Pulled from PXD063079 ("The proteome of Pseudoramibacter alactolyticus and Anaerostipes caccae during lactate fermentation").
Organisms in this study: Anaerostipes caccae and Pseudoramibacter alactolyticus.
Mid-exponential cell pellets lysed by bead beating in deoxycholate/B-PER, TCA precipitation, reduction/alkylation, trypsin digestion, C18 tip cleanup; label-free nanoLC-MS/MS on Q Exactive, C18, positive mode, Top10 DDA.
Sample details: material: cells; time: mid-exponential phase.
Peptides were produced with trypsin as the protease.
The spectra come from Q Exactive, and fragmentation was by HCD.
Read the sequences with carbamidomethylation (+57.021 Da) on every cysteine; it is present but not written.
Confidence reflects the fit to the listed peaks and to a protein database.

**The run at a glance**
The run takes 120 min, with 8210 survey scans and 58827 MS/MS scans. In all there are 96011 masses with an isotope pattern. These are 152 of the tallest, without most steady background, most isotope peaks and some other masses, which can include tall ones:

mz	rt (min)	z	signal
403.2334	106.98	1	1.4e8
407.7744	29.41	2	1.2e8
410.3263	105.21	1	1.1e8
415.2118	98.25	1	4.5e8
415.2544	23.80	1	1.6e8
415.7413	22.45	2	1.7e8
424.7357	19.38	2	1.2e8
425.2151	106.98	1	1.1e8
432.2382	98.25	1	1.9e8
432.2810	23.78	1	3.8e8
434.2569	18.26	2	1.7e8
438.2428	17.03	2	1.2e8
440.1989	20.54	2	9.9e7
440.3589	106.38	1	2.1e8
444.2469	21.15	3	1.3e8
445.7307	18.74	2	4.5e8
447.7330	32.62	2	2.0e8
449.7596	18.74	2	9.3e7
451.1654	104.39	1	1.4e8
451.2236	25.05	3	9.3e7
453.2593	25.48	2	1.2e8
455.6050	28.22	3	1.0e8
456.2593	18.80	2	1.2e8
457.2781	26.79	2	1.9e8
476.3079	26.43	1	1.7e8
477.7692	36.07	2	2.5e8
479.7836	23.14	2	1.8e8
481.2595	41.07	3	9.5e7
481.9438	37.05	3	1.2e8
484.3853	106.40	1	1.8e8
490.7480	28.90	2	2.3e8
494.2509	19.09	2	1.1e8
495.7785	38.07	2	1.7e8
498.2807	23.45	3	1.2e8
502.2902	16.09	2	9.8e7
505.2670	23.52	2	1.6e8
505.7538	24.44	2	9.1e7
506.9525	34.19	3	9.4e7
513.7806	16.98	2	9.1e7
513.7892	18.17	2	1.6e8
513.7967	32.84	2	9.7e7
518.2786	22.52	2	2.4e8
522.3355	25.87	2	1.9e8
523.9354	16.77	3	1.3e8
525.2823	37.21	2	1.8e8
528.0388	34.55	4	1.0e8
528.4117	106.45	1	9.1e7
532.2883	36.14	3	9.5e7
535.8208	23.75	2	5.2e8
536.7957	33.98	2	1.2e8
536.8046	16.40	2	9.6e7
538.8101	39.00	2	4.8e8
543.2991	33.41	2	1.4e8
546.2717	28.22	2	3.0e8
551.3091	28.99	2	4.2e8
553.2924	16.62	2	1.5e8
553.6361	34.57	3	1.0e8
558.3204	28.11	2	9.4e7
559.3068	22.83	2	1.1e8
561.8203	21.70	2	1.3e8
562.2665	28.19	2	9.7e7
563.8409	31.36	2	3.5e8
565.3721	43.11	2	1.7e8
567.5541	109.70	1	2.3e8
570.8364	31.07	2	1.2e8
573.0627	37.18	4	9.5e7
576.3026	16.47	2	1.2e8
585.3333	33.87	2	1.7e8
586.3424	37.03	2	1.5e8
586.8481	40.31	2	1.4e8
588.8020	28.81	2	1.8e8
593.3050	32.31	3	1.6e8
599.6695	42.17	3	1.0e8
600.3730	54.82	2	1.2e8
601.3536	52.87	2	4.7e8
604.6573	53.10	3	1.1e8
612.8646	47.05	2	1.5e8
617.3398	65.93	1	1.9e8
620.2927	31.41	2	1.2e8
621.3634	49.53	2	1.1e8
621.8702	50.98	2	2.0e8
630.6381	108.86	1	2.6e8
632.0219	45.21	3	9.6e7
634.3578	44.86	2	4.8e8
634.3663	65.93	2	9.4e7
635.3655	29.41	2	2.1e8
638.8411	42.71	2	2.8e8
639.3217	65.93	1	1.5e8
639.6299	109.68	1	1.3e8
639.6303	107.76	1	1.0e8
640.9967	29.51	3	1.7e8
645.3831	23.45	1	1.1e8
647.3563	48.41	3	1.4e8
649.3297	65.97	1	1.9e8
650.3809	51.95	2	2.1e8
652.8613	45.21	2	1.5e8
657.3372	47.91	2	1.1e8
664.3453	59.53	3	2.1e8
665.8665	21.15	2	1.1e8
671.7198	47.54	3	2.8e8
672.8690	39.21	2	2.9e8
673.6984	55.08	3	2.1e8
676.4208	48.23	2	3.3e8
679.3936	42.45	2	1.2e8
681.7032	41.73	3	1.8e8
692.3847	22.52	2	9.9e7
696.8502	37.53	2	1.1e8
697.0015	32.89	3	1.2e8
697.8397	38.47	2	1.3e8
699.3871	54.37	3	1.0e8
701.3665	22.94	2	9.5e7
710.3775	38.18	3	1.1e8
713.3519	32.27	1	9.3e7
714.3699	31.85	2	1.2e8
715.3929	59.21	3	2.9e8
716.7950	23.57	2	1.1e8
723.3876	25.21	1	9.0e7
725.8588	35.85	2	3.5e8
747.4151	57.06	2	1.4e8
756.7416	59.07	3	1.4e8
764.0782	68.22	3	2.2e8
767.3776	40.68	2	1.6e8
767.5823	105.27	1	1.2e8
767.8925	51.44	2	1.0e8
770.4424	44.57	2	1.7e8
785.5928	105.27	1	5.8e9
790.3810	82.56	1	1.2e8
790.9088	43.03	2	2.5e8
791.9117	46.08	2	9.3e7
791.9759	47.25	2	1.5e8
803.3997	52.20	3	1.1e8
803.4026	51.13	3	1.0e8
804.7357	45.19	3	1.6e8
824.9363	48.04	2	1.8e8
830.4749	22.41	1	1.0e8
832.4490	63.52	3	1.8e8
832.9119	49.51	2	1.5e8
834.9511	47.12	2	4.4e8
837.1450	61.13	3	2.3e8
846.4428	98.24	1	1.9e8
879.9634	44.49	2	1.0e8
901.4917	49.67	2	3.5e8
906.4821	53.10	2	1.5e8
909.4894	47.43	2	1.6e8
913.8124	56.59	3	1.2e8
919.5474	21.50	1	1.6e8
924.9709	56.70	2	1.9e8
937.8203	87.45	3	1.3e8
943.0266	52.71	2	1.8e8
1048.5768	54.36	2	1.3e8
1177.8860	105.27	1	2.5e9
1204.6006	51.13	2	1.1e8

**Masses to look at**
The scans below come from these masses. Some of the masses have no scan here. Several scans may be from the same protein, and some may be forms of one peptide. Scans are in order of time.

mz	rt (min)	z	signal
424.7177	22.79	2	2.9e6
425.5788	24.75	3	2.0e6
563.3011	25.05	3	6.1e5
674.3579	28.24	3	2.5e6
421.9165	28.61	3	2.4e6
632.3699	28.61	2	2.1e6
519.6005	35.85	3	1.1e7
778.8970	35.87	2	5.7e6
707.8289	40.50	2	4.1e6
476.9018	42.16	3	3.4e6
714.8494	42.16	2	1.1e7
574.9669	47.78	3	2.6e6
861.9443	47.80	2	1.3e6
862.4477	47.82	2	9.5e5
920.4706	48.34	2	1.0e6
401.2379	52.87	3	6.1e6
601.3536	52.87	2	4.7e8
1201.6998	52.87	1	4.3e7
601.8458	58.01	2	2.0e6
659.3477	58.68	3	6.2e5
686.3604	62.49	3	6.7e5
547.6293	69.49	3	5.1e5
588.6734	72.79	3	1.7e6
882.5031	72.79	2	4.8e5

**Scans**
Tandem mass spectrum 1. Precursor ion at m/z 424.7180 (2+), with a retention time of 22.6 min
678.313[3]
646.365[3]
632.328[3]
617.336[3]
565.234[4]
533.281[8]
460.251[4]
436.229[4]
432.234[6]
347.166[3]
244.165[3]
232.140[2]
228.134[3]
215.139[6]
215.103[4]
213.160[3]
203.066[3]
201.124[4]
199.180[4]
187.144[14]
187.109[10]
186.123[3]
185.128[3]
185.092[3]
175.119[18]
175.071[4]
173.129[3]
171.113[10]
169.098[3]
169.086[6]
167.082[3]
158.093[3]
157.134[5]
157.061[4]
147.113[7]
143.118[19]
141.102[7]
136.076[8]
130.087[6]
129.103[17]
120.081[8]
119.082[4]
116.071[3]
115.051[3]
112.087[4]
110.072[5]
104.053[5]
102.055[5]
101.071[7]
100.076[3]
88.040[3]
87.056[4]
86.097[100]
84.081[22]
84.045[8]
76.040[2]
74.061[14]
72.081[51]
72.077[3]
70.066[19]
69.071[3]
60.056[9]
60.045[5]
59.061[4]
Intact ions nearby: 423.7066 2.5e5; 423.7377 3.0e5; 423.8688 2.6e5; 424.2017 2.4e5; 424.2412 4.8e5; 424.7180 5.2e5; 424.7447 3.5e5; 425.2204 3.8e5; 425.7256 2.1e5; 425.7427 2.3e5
Peak identities: 175.119 [y1 +R] | 432.234 [y3 +WA] | 533.281 [y4 +T] | 646.365 [y5 +L] | 203.066 [b2 +SD] | 158.093 [y1-17] | 60.045 [a1] | 175.071 [a2] | 74.061 [immonium T] | 86.097 [immonium L/I] | 88.040 [immonium D] | 112.087 [immonium R-17]
Best candidate: SDLTWAR
ID confidence: fairly confident, 90%

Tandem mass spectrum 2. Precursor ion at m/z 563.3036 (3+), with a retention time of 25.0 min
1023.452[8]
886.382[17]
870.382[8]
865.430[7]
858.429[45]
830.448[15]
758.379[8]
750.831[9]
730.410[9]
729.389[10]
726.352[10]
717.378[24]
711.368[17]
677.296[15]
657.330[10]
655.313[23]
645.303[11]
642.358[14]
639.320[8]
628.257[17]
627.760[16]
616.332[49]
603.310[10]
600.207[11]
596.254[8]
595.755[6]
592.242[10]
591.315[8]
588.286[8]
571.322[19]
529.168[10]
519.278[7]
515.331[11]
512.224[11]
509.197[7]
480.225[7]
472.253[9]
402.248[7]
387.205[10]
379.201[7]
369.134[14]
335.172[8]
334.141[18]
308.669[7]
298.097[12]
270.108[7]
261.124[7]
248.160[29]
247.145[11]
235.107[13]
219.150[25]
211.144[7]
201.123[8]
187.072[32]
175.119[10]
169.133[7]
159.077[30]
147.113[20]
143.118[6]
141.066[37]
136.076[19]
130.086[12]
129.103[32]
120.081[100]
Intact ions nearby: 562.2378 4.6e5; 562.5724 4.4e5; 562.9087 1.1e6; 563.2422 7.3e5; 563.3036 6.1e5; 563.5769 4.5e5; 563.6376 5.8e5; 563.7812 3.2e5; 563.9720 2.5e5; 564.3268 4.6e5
Peak identities: 147.113 [y1 +K] | 519.278 [y5] | 616.332 [y6 +P] | 308.669 [y6(2+)] | 717.378 [y7 +T] | 472.253 [b4] | 571.322 [b5 +V] | 642.358 [b6 +A] | 729.389 [b7 +S] | 858.429 [b8 +E] | 129.103 [y1-18] | 130.086 [y1-17] | 120.081 [b2-17(2+)] | 270.108 [int(PGD)]
Best candidate: RVESVASELTPGDTVK
ID confidence: confident, 99%

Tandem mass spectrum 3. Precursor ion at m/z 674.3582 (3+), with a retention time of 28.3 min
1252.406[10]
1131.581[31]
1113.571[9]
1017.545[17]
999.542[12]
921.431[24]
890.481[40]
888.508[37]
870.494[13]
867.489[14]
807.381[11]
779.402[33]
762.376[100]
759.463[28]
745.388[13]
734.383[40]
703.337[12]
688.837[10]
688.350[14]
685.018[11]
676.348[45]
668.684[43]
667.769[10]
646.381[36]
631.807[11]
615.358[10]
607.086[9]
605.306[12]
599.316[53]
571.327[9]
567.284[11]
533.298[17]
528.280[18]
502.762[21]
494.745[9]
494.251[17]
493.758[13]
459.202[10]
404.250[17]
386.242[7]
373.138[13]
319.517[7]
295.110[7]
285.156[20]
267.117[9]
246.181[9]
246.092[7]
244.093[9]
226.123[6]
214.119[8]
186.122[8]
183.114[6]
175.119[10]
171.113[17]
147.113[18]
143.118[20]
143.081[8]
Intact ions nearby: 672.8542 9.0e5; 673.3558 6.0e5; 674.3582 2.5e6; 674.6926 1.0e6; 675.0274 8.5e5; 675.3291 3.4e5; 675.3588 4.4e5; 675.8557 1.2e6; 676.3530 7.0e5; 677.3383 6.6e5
Peak identities: 147.113 [y1 +K] | 246.181 [y2 +V] | 404.250 [y4 +GT] | 533.298 [y5 +E] | 646.381 [y6 +L] | 759.463 [y7 +I] | 888.508 [y8 +E] | 1017.545 [y9 +E] | 1131.581 [y10 +N] | 528.280 [b4] | 599.316 [b5 +A] | 762.376 [b6 +Y] | 890.481 [b7 +K] | 502.762 [b8(2+) +N] | 567.284 [b9(2+) +E] | 631.807 [b10(2+) +E] | 688.350 [b11(2+) +I] | 386.242 [y4-18] | 870.494 [y8-18] | 999.542 [y9-18] | 1113.571 [y10-18] | 493.758 [b8-18(2+)] | 494.251 [b8-17(2+)] | 734.383 [a6] | 668.684 [p-17(3+)] | 244.093 [int(NE)] | 373.138 [int(NEE)]
Best candidate: RLEEAYKNEEILEGTVK
ID confidence: confident, 99%

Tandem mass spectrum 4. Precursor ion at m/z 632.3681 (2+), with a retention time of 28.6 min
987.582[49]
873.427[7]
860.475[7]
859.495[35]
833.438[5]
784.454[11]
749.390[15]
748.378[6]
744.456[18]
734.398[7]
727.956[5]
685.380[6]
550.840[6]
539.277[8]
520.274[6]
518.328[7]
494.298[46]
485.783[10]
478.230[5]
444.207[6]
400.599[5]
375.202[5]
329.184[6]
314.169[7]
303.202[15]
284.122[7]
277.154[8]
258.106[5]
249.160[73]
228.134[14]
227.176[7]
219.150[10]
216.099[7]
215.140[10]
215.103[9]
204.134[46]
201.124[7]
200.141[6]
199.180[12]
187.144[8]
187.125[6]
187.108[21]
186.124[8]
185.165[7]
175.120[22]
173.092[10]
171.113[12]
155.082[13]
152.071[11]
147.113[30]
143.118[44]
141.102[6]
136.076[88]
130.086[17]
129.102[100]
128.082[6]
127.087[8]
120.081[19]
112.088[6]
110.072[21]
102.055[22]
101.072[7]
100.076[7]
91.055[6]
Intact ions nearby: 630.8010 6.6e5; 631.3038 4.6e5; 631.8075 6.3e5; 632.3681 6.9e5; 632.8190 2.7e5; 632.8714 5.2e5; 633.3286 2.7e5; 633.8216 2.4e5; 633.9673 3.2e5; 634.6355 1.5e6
Peak identities: 147.113 [y1 +K] | 204.134 [y2 +G] | 303.202 [y3 +V] | 744.456 [y7] | 859.495 [y8 +D] | 987.582 [y9 +K] | 494.298 [y9(2+)] | 550.840 [y10(2+) +I] | 277.154 [b2 +YI] | 520.274 [b4 +KD] | 129.102 [y1-18] | 130.086 [y1-17] | 186.124 [y2-18] | 187.108 [y2-17] | 485.783 [y9-17(2+)] | 249.160 [a2] | 187.144 [int(TL-28)] | 200.141 [int(LN-28)] | 215.140 [int(TL)] | 216.099 [int(NT)] | 228.134 [int(LN)] | 329.184 [int(LNT)] | 444.207 [int(DLNT)] | 136.076 [immonium Y]
Best candidate: YIKDLNTLVGK
ID confidence: confident, 99%

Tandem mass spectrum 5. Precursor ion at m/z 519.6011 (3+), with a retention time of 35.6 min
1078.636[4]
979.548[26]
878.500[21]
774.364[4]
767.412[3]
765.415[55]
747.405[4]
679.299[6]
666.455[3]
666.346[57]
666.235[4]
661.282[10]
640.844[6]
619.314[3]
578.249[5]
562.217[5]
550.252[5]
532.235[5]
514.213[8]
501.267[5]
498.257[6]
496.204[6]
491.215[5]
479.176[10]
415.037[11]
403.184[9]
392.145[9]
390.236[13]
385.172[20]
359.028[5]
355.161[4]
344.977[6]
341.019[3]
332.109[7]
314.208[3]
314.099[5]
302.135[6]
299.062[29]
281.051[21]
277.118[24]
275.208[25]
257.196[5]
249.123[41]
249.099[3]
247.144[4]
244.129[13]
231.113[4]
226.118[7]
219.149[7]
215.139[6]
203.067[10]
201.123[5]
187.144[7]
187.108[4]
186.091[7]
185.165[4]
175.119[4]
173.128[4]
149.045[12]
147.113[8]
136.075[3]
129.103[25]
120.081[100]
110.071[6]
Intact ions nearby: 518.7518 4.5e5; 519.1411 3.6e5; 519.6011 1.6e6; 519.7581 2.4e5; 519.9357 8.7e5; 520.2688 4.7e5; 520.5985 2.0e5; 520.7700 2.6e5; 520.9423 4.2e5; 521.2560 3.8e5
Peak identities: 147.113 [y1 +K] | 275.208 [y2 +K] | 390.236 [y3 +D] | 666.346 [y5 +FE] | 765.415 [y6 +V] | 878.500 [y7 +I] | 979.548 [y8 +T] | 640.844 [y11(2+) +SDV] | 277.118 [b2 +FE] | 479.176 [b4 +SD] | 578.249 [b5 +V] | 679.299 [b6 +T] | 129.103 [y1-18] | 257.196 [y2-18] | 187.108 [y3-17(2+)] | 501.267 [y4-18] | 747.405 [y6-18] | 661.282 [b6-18] | 774.364 [b7-18] | 249.123 [a2] | 550.252 [a5] | 173.128 [int(VT-28)] | 187.144 [int(TI-28)] | 201.123 [int(VT)] | 203.067 [int(SD)] | 215.139 [int(TI)] | 219.149 [int(VF-28)] | 244.129 [int(DK)] | 247.144 [int(VF)] | 302.135 [int(SDV)] | 314.099 [int(ESD-18)] | 314.208 [int(VTI)] | 332.109 [int(ESD)] | 392.145 [int(FED)] | 403.184 [int(SDVT)] | 491.215 [int(VFED)] | 120.081 [immonium F]
Best candidate: FESDVTIVFEDKK
ID confidence: confident, 99%

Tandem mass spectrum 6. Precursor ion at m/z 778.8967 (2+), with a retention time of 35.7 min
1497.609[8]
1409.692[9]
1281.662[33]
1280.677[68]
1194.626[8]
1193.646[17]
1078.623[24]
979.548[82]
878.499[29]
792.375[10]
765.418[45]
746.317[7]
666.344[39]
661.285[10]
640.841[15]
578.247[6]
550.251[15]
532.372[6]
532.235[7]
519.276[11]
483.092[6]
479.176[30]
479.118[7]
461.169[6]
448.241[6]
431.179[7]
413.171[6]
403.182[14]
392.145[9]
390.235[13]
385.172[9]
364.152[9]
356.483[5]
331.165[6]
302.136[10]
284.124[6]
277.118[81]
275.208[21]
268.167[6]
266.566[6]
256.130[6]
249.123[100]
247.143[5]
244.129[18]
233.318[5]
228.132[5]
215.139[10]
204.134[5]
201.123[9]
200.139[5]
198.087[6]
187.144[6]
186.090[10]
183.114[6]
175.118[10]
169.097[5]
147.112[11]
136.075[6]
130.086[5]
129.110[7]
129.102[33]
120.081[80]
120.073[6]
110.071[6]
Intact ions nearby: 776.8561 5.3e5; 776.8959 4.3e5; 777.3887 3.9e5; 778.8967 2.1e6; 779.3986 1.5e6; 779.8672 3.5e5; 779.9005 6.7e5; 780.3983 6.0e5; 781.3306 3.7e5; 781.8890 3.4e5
Same neutral mass as scan 5, in a different charge state and at about the same time. Shared peaks include that scan's y1, y2, y3, y5, y6, y7, y8 and y11(2+).
Peak identities: 147.112 [y1 +K] | 275.208 [y2 +K] | 390.235 [y3 +D] | 519.276 [y4 +E] | 666.344 [y5 +F] | 765.418 [y6 +V] | 878.499 [y7 +I] | 979.548 [y8 +T] | 1078.623 [y9 +V] | 1193.646 [y10 +D] | 1280.677 [y11 +S] | 640.841 [y11(2+)] | 1409.692 [y12 +E] | 277.118 [b2 +FE] | 364.152 [b3 +S] | 479.176 [b4 +D] | 578.247 [b5 +V] | 792.375 [b7 +TI] | 129.102 [y1-18] | 130.086 [y1-17] | 461.169 [b4-18] | 661.285 [b6-18] | 249.123 [a2] | 550.251 [a5] | 183.114 [int(VT-18)] | 187.144 [int(TI-28)] | 201.123 [int(VT)] | 215.139 [int(TI)] | 244.129 [int(DK)] | 247.143 [int(VF)] | 284.124 [int(SDV-18)] | 302.136 [int(SDV)] | 392.145 [int(FED)] | 403.182 [int(SDVT)] | 431.179 [int(ESDV)] | 120.081 [immonium F]
Best candidate: FESDVTIVFEDKK
ID confidence: confident, 99%

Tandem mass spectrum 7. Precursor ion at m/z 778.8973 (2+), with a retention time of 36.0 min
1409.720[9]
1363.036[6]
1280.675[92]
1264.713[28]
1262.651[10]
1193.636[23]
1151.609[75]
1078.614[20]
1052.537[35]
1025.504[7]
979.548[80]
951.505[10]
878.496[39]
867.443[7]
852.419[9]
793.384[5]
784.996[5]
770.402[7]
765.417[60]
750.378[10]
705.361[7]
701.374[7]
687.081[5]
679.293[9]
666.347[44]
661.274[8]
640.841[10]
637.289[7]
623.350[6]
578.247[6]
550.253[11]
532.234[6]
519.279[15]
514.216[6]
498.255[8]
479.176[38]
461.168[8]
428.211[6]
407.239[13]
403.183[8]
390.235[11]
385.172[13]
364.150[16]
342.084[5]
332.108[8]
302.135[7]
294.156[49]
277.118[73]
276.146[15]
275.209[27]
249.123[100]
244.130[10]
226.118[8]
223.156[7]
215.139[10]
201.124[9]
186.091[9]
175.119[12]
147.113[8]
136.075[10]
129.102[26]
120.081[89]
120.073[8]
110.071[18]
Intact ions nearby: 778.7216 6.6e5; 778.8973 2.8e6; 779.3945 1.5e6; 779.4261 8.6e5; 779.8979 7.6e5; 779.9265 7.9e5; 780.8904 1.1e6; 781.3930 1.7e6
The same precursor as scan 6 and at about the same time. The peaks in common include that scan's y6, y7, y8, y9, y10, y11, y11(2+) and y12.
Peak identities: 147.113 [y1 +K] | 275.209 [y2 +K] | 390.235 [y3 +D] | 519.279 [y4 +E] | 666.347 [y5 +F] | 765.417 [y6 +V] | 878.496 [y7 +I] | 979.548 [y8 +T] | 1078.614 [y9 +V] | 1193.636 [y10 +D] | 1280.675 [y11 +S] | 640.841 [y11(2+)] | 1409.720 [y12 +E] | 705.361 [y12(2+)] | 277.118 [b2 +FE] | 364.150 [b3 +S] | 479.176 [b4 +D] | 578.247 [b5 +V] | 679.293 [b6 +T] | 129.102 [y1-18] | 1262.651 [y11-18] | 461.168 [b4-18] | 249.123 [a2] | 550.253 [a5] | 201.124 [int(VT)] | 215.139 [int(TI)] | 244.130 [int(DK)] | 302.135 [int(SDV)] | 332.108 [int(ESD)] | 403.183 [int(SDVT)] | 120.081 [immonium F]
Best candidate: FESDVTIVFEDKK
ID confidence: confident, 99%

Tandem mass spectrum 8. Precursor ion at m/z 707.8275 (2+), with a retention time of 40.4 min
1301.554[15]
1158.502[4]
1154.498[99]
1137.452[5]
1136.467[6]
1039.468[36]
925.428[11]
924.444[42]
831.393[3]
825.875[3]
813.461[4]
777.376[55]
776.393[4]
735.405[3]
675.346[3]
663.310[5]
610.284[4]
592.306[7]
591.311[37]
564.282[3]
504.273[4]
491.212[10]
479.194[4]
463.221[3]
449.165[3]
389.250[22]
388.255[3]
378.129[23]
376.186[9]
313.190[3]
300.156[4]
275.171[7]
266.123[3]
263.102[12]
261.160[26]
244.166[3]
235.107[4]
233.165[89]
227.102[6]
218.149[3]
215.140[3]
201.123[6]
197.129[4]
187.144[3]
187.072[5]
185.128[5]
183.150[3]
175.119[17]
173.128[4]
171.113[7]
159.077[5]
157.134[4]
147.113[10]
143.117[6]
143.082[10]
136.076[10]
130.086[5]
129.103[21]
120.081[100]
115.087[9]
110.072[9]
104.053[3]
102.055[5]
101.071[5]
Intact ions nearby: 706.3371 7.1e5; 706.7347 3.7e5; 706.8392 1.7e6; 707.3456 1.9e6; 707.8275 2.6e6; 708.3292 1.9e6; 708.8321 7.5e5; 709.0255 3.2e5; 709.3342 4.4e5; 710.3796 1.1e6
Peak identities: 175.119 [y1 +R] | 389.250 [y3 +TL] | 504.273 [y4 +D] | 591.311 [y5 +S] | 777.376 [y7 +AD] | 924.444 [y8 +F] | 1039.468 [y9 +D] | 1154.498 [y10 +D] | 1301.554 [y11 +F] | 261.160 [b2 +LF] | 376.186 [b3 +D] | 491.212 [b4 +D] | 1137.452 [y10-17] | 233.165 [a2] | 463.221 [a4] | 159.077 [int(AD-28)] | 187.072 [int(AD)] | 187.144 [int(TL-28)] | 197.129 [int(TL-18)] | 215.140 [int(TL)] | 235.107 [int(FD-28)] | 263.102 [int(FD)] | 378.129 [int(FDD)] | 449.165 [int(DDFA)] | 120.081 [immonium F]
Best candidate: LFDDFADSDTLR
ID confidence: confident, 99%

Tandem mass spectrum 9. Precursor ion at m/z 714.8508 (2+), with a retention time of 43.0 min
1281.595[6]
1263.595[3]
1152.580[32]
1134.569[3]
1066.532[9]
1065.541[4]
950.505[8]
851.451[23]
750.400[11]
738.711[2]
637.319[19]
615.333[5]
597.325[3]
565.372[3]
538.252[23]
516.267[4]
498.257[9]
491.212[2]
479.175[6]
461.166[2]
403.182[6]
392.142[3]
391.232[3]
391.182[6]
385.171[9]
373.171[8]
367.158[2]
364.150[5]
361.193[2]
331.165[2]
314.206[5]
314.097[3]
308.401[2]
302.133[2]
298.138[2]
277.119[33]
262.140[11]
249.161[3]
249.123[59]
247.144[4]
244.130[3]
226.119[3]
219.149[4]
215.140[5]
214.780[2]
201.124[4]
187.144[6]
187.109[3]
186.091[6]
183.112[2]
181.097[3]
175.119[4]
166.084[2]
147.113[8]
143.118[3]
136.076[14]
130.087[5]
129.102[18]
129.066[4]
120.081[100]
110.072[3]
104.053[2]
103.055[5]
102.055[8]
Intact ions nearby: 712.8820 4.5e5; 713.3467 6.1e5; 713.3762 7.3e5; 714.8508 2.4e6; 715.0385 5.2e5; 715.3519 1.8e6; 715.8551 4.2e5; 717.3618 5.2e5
Relative to scan 6, the neutral mass is about 128.09 Da lighter. Shared peaks include scan 6's b2, b3, b4 and y1. Shifted by that mass: that scan's y3 to 262.140 (y2 here), y4 to 391.182 (y3 here), y5 to 538.252 (y4 here), y6 to 637.319 (y5 here), y7 to 750.400 (y6 here).
Peak identities: 147.113 [y1 +K] | 262.140 [y2 +D] | 391.182 [y3 +E] | 538.252 [y4 +F] | 637.319 [y5 +V] | 750.400 [y6 +I] | 851.451 [y7 +T] | 1065.541 [y9 +DV] | 1152.580 [y10 +S] | 277.119 [b2 +FE] | 364.150 [b3 +S] | 479.175 [b4 +D] | 129.102 [y1-18] | 130.087 [y1-17] | 244.130 [y2-18] | 373.171 [y3-18] | 1134.569 [y10-18] | 461.166 [b4-18] | 249.123 [a2] | 183.112 [int(VT-18)] | 187.144 [int(TI-28)] | 201.124 [int(VT)] | 215.140 [int(TI)] | 219.149 [int(VF-28)] | 247.144 [int(VF)] | 302.133 [int(SDV)] | 314.206 [int(VTI)] | 392.142 [int(FED)] | 403.182 [int(SDVT)] | 491.212 [int(VFED)] | 102.055 [immonium E] | 120.081 [immonium F]
Best candidate: FESDVTIVFEDK
ID confidence: confident, 99%

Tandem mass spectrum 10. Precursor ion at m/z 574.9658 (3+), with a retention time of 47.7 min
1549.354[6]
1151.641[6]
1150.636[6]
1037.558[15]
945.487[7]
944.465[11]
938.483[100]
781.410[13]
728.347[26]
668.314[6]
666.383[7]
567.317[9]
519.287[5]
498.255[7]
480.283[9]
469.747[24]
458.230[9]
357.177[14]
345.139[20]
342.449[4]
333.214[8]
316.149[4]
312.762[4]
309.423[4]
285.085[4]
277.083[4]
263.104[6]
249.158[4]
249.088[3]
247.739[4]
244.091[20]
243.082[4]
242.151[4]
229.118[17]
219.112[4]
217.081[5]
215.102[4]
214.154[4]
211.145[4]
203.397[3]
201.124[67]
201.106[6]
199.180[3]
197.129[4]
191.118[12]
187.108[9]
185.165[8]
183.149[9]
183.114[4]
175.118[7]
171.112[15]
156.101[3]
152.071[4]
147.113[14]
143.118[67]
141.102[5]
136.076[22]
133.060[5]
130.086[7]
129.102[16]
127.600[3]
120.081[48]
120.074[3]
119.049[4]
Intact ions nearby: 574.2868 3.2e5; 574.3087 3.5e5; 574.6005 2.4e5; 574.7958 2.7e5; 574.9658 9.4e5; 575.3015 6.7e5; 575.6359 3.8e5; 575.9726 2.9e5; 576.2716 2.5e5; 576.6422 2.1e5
Peak identities: 175.118 [y1 +R] | 498.255 [y3 +HW] | 728.347 [y5 +TE] | 938.483 [y7 +PI] | 469.747 [y7(2+)] | 1037.558 [y8 +V] | 519.287 [y8(2+)] | 1150.636 [y9 +I] | 229.118 [b2 +DL] | 567.317 [y9-17(2+)] | 668.314 [b6-18] | 201.124 [a2] | 345.139 [int(TDQ)] | 357.177 [int(DQI)] | 1151.641 [y9 isotope]
Best candidate: DLTDQIVPITEHWR
ID confidence: confident, 99%

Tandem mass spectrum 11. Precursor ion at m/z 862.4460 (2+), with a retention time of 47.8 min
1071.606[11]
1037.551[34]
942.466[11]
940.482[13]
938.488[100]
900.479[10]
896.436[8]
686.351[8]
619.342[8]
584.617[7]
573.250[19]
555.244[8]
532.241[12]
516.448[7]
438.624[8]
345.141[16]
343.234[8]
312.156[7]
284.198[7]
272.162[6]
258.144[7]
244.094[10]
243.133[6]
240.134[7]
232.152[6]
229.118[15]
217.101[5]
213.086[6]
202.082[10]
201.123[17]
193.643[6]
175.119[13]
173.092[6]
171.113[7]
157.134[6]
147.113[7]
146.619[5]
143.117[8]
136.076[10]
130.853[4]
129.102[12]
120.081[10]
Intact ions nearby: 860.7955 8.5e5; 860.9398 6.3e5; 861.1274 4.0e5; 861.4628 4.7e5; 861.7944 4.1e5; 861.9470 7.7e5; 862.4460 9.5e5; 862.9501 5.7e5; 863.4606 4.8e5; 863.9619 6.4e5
Peak identities: 175.119 [y1 +R] | 938.488 [y7] | 1037.551 [y8 +V] | 229.118 [b2 +DL] | 573.250 [b5 +TDQ] | 312.156 [b3-18] | 555.244 [b5-18] | 201.123 [a2] | 244.094 [int(DQ)] | 345.141 [int(TDQ)]
Best candidate: DLTDQIVPITEHWR as its M+1 isotope
ID confidence: fairly confident, 90%

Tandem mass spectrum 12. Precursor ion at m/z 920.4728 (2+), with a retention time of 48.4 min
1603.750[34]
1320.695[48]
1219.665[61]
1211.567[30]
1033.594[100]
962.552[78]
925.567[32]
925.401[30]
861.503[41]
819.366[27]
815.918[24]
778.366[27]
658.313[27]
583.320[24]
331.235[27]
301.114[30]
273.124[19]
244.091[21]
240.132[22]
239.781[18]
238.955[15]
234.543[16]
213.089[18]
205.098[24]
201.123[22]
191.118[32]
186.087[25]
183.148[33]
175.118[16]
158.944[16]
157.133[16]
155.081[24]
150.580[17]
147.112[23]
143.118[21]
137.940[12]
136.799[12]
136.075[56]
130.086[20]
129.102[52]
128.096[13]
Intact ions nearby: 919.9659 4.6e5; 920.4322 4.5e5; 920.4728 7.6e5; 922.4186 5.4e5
Peak identities: 147.112 [y1 +K] | 331.235 [y3 +AI] | 861.503 [y9] | 962.552 [y10 +T] | 1033.594 [y11 +A] | 1219.665 [y12 +W] | 129.102 [y1-18] | 130.086 [y1-17] | 191.118 [a2] | 186.087 [int(GGA)] | 244.091 [int(GAD)] | 301.114 [int(GGAD)]
Best candidate: AFGGADTWATSSTIAAAIK as its M+1 isotope
ID confidence: fairly confident, 90%

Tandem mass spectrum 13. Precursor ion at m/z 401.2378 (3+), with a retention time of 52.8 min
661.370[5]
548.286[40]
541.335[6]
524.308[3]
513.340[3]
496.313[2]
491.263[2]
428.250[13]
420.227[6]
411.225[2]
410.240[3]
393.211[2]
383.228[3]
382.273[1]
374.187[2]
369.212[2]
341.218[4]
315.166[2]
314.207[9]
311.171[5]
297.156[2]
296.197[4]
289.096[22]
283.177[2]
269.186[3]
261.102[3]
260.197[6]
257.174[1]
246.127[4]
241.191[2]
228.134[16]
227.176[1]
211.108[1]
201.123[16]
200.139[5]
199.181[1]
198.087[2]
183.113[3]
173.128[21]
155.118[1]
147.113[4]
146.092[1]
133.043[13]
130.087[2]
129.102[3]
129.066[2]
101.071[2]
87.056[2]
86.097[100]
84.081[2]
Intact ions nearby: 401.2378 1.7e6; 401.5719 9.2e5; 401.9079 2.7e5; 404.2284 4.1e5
Peak identities: 147.113 [y1 +K] | 260.197 [y2 +I] | 420.227 [y3 +C] | 491.263 [y4 +A] | 548.286 [y5 +G] | 661.370 [y6 +I] | 201.123 [b2 +SL] | 314.207 [b3 +L] | 428.250 [b4 +N] | 541.335 [b5 +I] | 129.102 [y1-18] | 130.087 [y1-17] | 183.113 [b2-18] | 296.197 [b3-18] | 410.240 [b4-18] | 411.225 [b4-17] | 524.308 [b5-17] | 173.128 [a2] | 513.340 [a5] | 101.071 [int(GA-28)] | 129.066 [int(GA)] | 199.181 [int(LL-28)] | 200.139 [int(LN-28)] | 227.176 [int(LL)] | 228.134 [int(LN)] | 289.096 [int(GAC)] | 341.218 [int(LLN)] | 84.081 [immonium K-17] | 86.097 [immonium L/I] | 87.056 [immonium N] | 133.043 [immonium C(cam)]
Best candidate: SLLNIIGACIK
ID confidence: confident, 99%

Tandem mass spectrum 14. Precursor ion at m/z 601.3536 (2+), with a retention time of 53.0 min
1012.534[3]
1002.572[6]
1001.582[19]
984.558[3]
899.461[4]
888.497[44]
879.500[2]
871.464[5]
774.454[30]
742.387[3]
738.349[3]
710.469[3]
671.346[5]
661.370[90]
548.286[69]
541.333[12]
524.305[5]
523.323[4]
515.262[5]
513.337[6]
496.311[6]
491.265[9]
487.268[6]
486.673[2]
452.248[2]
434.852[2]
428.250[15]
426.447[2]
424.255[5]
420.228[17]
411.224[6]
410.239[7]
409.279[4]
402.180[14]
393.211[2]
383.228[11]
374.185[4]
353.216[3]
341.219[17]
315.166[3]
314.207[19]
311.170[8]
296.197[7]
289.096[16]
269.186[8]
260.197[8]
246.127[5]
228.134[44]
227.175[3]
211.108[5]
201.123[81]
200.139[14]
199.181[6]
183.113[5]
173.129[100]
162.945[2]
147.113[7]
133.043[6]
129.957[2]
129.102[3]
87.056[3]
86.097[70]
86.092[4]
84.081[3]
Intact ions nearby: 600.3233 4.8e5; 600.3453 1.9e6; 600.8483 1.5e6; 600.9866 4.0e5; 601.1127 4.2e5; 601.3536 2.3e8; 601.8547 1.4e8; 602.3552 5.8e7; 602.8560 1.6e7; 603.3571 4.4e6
The same neutral mass as scan 13, at another charge and at about the same time. The peaks in common include that scan's b4, b5, y1, y2, y3, y4, y5 and y6.
Peak identities: 147.113 [y1 +K] | 260.197 [y2 +I] | 420.228 [y3 +C] | 491.265 [y4 +A] | 548.286 [y5 +G] | 661.370 [y6 +I] | 774.454 [y7 +I] | 888.497 [y8 +N] | 1001.582 [y9 +L] | 201.123 [b2 +SL] | 314.207 [b3 +L] | 428.250 [b4 +N] | 541.333 [b5 +I] | 129.102 [y1-18] | 871.464 [y8-17] | 984.558 [y9-17] | 183.113 [b2-18] | 296.197 [b3-18] | 410.239 [b4-18] | 411.224 [b4-17] | 523.323 [b5-18] | 524.305 [b5-17] | 173.129 [a2] | 513.337 [a5] | 199.181 [int(LL-28)] | 200.139 [int(LN-28)] | 227.175 [int(LL)] | 228.134 [int(LN)] | 289.096 [int(GAC)] | 341.219 [int(LLN)] | 402.180 [int(IGAC)] | 84.081 [immonium K-17] | 86.097 [immonium L/I] | 87.056 [immonium N] | 133.043 [immonium C(cam)]
Best candidate: SLLNIIGACIK
ID confidence: confident, 99%

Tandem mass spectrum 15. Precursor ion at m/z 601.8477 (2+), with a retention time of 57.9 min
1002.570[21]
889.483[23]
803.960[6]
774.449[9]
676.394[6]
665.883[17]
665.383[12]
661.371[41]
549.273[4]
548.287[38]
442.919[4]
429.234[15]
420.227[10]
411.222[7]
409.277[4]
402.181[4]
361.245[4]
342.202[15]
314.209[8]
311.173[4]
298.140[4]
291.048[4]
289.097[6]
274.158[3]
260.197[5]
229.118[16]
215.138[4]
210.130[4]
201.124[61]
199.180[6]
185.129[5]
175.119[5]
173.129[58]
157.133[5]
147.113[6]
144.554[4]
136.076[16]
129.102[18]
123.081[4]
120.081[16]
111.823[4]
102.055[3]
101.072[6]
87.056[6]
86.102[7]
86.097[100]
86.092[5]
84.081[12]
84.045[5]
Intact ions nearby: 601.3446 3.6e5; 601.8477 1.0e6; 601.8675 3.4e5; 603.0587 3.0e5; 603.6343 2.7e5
Relative to scan 14, this peptide measures about 0.99 Da heavier. The peaks in common include that scan's b2, b3, y1, y2, y3, y5, y6 and y7. Moved by the same mass: that scan's b4 to 429.234, y8 to 889.483, y9 to 1002.570.
Peak identities: 147.113 [y1 +K] | 260.197 [y2 +I] | 420.227 [y3 +C] | 548.287 [y5 +GA] | 661.371 [y6 +I] | 774.449 [y7 +I] | 889.483 [y8 +N(deam)] | 1002.570 [y9 +L] | 201.124 [b2 +SL] | 314.209 [b3 +L] | 429.234 [b4 +N(deam)] | 129.102 [y1-18] | 411.222 [b4-18] | 173.129 [a2] | 229.118 [int(LN(deam))] | 289.097 [int(GAC)] | 342.202 [int(LLN(deam))] | 402.181 [int(IGAC)] | 84.081 [immonium K-17] | 86.097 [immonium L/I]
Best candidate: SLLN(deam)IIGACIK
ID confidence: confident, 99%

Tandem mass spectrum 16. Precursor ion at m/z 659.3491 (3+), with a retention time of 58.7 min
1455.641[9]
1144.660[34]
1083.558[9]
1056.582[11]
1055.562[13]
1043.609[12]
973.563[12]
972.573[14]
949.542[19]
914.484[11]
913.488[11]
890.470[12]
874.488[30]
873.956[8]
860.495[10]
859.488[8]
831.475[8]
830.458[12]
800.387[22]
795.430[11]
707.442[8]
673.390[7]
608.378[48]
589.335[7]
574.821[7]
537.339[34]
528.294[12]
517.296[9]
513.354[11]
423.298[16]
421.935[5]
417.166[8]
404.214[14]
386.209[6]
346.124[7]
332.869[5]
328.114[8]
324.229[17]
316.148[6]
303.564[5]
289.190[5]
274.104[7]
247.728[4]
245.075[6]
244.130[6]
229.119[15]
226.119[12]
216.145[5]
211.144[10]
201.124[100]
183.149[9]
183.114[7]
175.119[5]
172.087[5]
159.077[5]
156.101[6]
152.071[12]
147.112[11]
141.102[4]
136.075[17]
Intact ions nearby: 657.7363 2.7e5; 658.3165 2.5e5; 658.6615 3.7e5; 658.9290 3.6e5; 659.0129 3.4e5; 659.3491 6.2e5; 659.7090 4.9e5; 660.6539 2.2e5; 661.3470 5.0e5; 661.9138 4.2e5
Peak identities: 147.112 [y1 +K] | 404.214 [y3 +QE] | 517.296 [y4 +L] | 859.488 [y7 +VDK] | 972.573 [y8 +I] | 1043.609 [y9 +A] | 1144.660 [y10 +T] | 830.458 [y15(2+)] | 873.956 [y16(2+) +S] | 229.119 [b2 +DL] | 316.148 [b3 +S] | 386.209 [y3-18] | 201.124 [a2] | 274.104 [int(SAD)] | 328.114 [int(DET-18)] | 346.124 [int(DET)] | 860.495 [y7 isotope]
Best candidate: DLSADETVTAIVDKLQEK as its M+1 isotope
ID confidence: confident, 99%

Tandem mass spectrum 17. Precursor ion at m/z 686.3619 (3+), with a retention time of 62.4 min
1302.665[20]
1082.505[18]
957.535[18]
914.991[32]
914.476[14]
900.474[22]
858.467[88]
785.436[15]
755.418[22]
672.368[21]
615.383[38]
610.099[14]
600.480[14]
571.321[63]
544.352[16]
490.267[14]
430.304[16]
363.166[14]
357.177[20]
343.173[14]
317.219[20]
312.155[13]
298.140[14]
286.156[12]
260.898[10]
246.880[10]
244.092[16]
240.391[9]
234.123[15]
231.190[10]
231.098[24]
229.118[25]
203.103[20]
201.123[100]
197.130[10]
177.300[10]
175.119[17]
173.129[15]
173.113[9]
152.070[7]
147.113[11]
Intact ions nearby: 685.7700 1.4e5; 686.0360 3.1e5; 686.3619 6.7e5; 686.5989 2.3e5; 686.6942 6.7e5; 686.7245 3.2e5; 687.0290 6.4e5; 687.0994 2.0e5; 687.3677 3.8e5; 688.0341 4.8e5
Peak identities: 147.113 [y1 +K] | 317.219 [y3 +GL] | 430.304 [y4 +I] | 544.352 [y5 +N] | 615.383 [y6 +A] | 858.467 [y8 +DQ] | 957.535 [y9 +V] | 1302.665 [y12 +EDT] | 286.156 [b2 +VW] | 343.173 [b3 +G] | 755.418 [b7] | 1082.505 [b10-18] | 357.177 [int(GLAD)]
Best candidate: VWGLADLEDTVDQANIGLK
ID confidence: fairly confident, 90%

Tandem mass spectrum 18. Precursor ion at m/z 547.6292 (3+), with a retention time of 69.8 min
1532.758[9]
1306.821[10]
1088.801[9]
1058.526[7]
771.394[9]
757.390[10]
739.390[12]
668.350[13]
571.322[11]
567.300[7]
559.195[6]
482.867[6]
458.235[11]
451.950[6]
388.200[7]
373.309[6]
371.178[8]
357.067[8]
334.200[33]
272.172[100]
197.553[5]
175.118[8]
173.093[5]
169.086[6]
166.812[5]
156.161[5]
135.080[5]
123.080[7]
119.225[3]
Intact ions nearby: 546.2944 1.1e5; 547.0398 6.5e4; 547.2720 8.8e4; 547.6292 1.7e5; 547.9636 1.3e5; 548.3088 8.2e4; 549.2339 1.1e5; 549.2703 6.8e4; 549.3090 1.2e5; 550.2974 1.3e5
Peak identities: 175.118 [y1 +R] | 272.172 [y2 +P] | 458.235 [y4 +AD] | 571.322 [y5 +L] | 771.394 [y7 +AE] | 757.390 [b7] | 567.300 [b5-18] | 668.350 [b6-18] | 173.093 [int(TA)]
Best candidate: TPCLITALAELADPR
ID confidence: fairly confident, 90%

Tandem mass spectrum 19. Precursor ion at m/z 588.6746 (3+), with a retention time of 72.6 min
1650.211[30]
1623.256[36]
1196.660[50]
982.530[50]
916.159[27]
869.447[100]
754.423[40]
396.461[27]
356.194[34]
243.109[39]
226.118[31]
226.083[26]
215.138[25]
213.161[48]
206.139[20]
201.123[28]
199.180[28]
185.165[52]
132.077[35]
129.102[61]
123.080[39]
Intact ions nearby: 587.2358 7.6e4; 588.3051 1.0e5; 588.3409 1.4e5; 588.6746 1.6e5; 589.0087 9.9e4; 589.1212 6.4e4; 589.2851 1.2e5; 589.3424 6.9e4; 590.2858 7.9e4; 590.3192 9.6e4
Peak identities: 754.423 [y6] | 869.447 [y7 +D] | 982.530 [y8 +L] | 1196.660 [y10 +TL] | 243.109 [b2 +NQ] | 356.194 [b3 +L] | 226.083 [b2-17] | 185.165 [int(IV-28)] | 201.123 [int(VT)] | 213.161 [int(IV)] | 215.138 [int(TL)]
Best candidate: NQLIVTLLDLESHLR
ID confidence: fairly confident, 90%

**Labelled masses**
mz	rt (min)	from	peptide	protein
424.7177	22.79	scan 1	SDLTWAR	ispH
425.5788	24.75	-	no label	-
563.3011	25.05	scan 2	RVESVASELTPGDTVK	ispH
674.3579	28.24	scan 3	RLEEAYKNEEILEGTVK	ispH
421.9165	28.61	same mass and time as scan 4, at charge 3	YIKDLNTLVGK	ispH
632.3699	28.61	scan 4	YIKDLNTLVGK	ispH
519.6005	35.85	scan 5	FESDVTIVFEDKK	Phosphocarrier, HPr family (B0MJA8)
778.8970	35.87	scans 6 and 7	FESDVTIVFEDKK	Phosphocarrier, HPr family (B0MJA8)
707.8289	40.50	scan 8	LFDDFADSDTLR	pyridoxal kinase (E6MIB3)
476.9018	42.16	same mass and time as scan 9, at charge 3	FESDVTIVFEDK	Phosphocarrier, HPr family (B0MJA8)
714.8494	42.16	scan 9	FESDVTIVFEDK	Phosphocarrier, HPr family (B0MJA8)
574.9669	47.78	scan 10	DLTDQIVPITEHWR	pyridoxal kinase (E6MIB3)
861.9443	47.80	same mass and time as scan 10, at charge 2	DLTDQIVPITEHWR	pyridoxal kinase (E6MIB3)
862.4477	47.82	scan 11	DLTDQIVPITEHWR as its M+1 isotope	pyridoxal kinase (E6MIB3)
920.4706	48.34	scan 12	AFGGADTWATSSTIAAAIK as its M+1 isotope	Electron transfer flavoprotein small subunit (B0MA95)
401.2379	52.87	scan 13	SLLNIIGACIK	Phosphocarrier, HPr family (B0MJA8)
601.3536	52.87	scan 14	SLLNIIGACIK	Phosphocarrier, HPr family (B0MJA8)
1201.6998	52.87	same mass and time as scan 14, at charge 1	SLLNIIGACIK	Phosphocarrier, HPr family (B0MJA8)
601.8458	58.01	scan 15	SLLN(deam)IIGACIK	Phosphocarrier, HPr family (B0MJA8)
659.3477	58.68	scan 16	DLSADETVTAIVDKLQEK as its M+1 isotope	Electron transfer flavoprotein small subunit (B0MA95)
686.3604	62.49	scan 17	VWGLADLEDTVDQANIGLK	Electron transfer flavoprotein small subunit (B0MA95)
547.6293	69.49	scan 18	TPCLITALAELADPR	Electron transfer flavoprotein small subunit (B0MA95)
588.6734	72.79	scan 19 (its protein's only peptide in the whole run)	NQLIVTLLDLESHLR	Abi-like protein (B0MB90) (rests on one peptide)
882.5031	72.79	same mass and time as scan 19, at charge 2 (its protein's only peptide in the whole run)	NQLIVTLLDLESHLR	Abi-like protein (B0MB90) (rests on one peptide)

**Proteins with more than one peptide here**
- Scans 1, 2, 3 and 4: 4 peptides of 4-hydroxy-3-methylbut-2-enyl diphosphate reductase (ispH, E6MGB2, Pseudoramibacter alactolyticus). These scans cover residues 392-408, 435-445, 523-529 and 615-630 of its 728 residues.
- Scans 5, 6, 7, 9, 13, 14 and 15: 3 peptides of Phosphocarrier, HPr family (ANACAC_03720, B0MJA8, Anaerostipes caccae). These scans cover residues 29-41 and 46-56 of its 87 residues.
- Scans 8, 10 and 11: 2 peptides of pyridoxal kinase (HMP0721_1748, E6MIB3, Pseudoramibacter alactolyticus). These scans cover residues 53-66 and 92-103 of its 279 residues.
- Scans 12, 16, 17 and 18: 4 peptides of Electron transfer flavoprotein small subunit (ANACAC_00470, B0MA95, Anaerostipes caccae). These scans cover residues 89-107, 172-186, 204-222 and 245-262 of its 265 residues.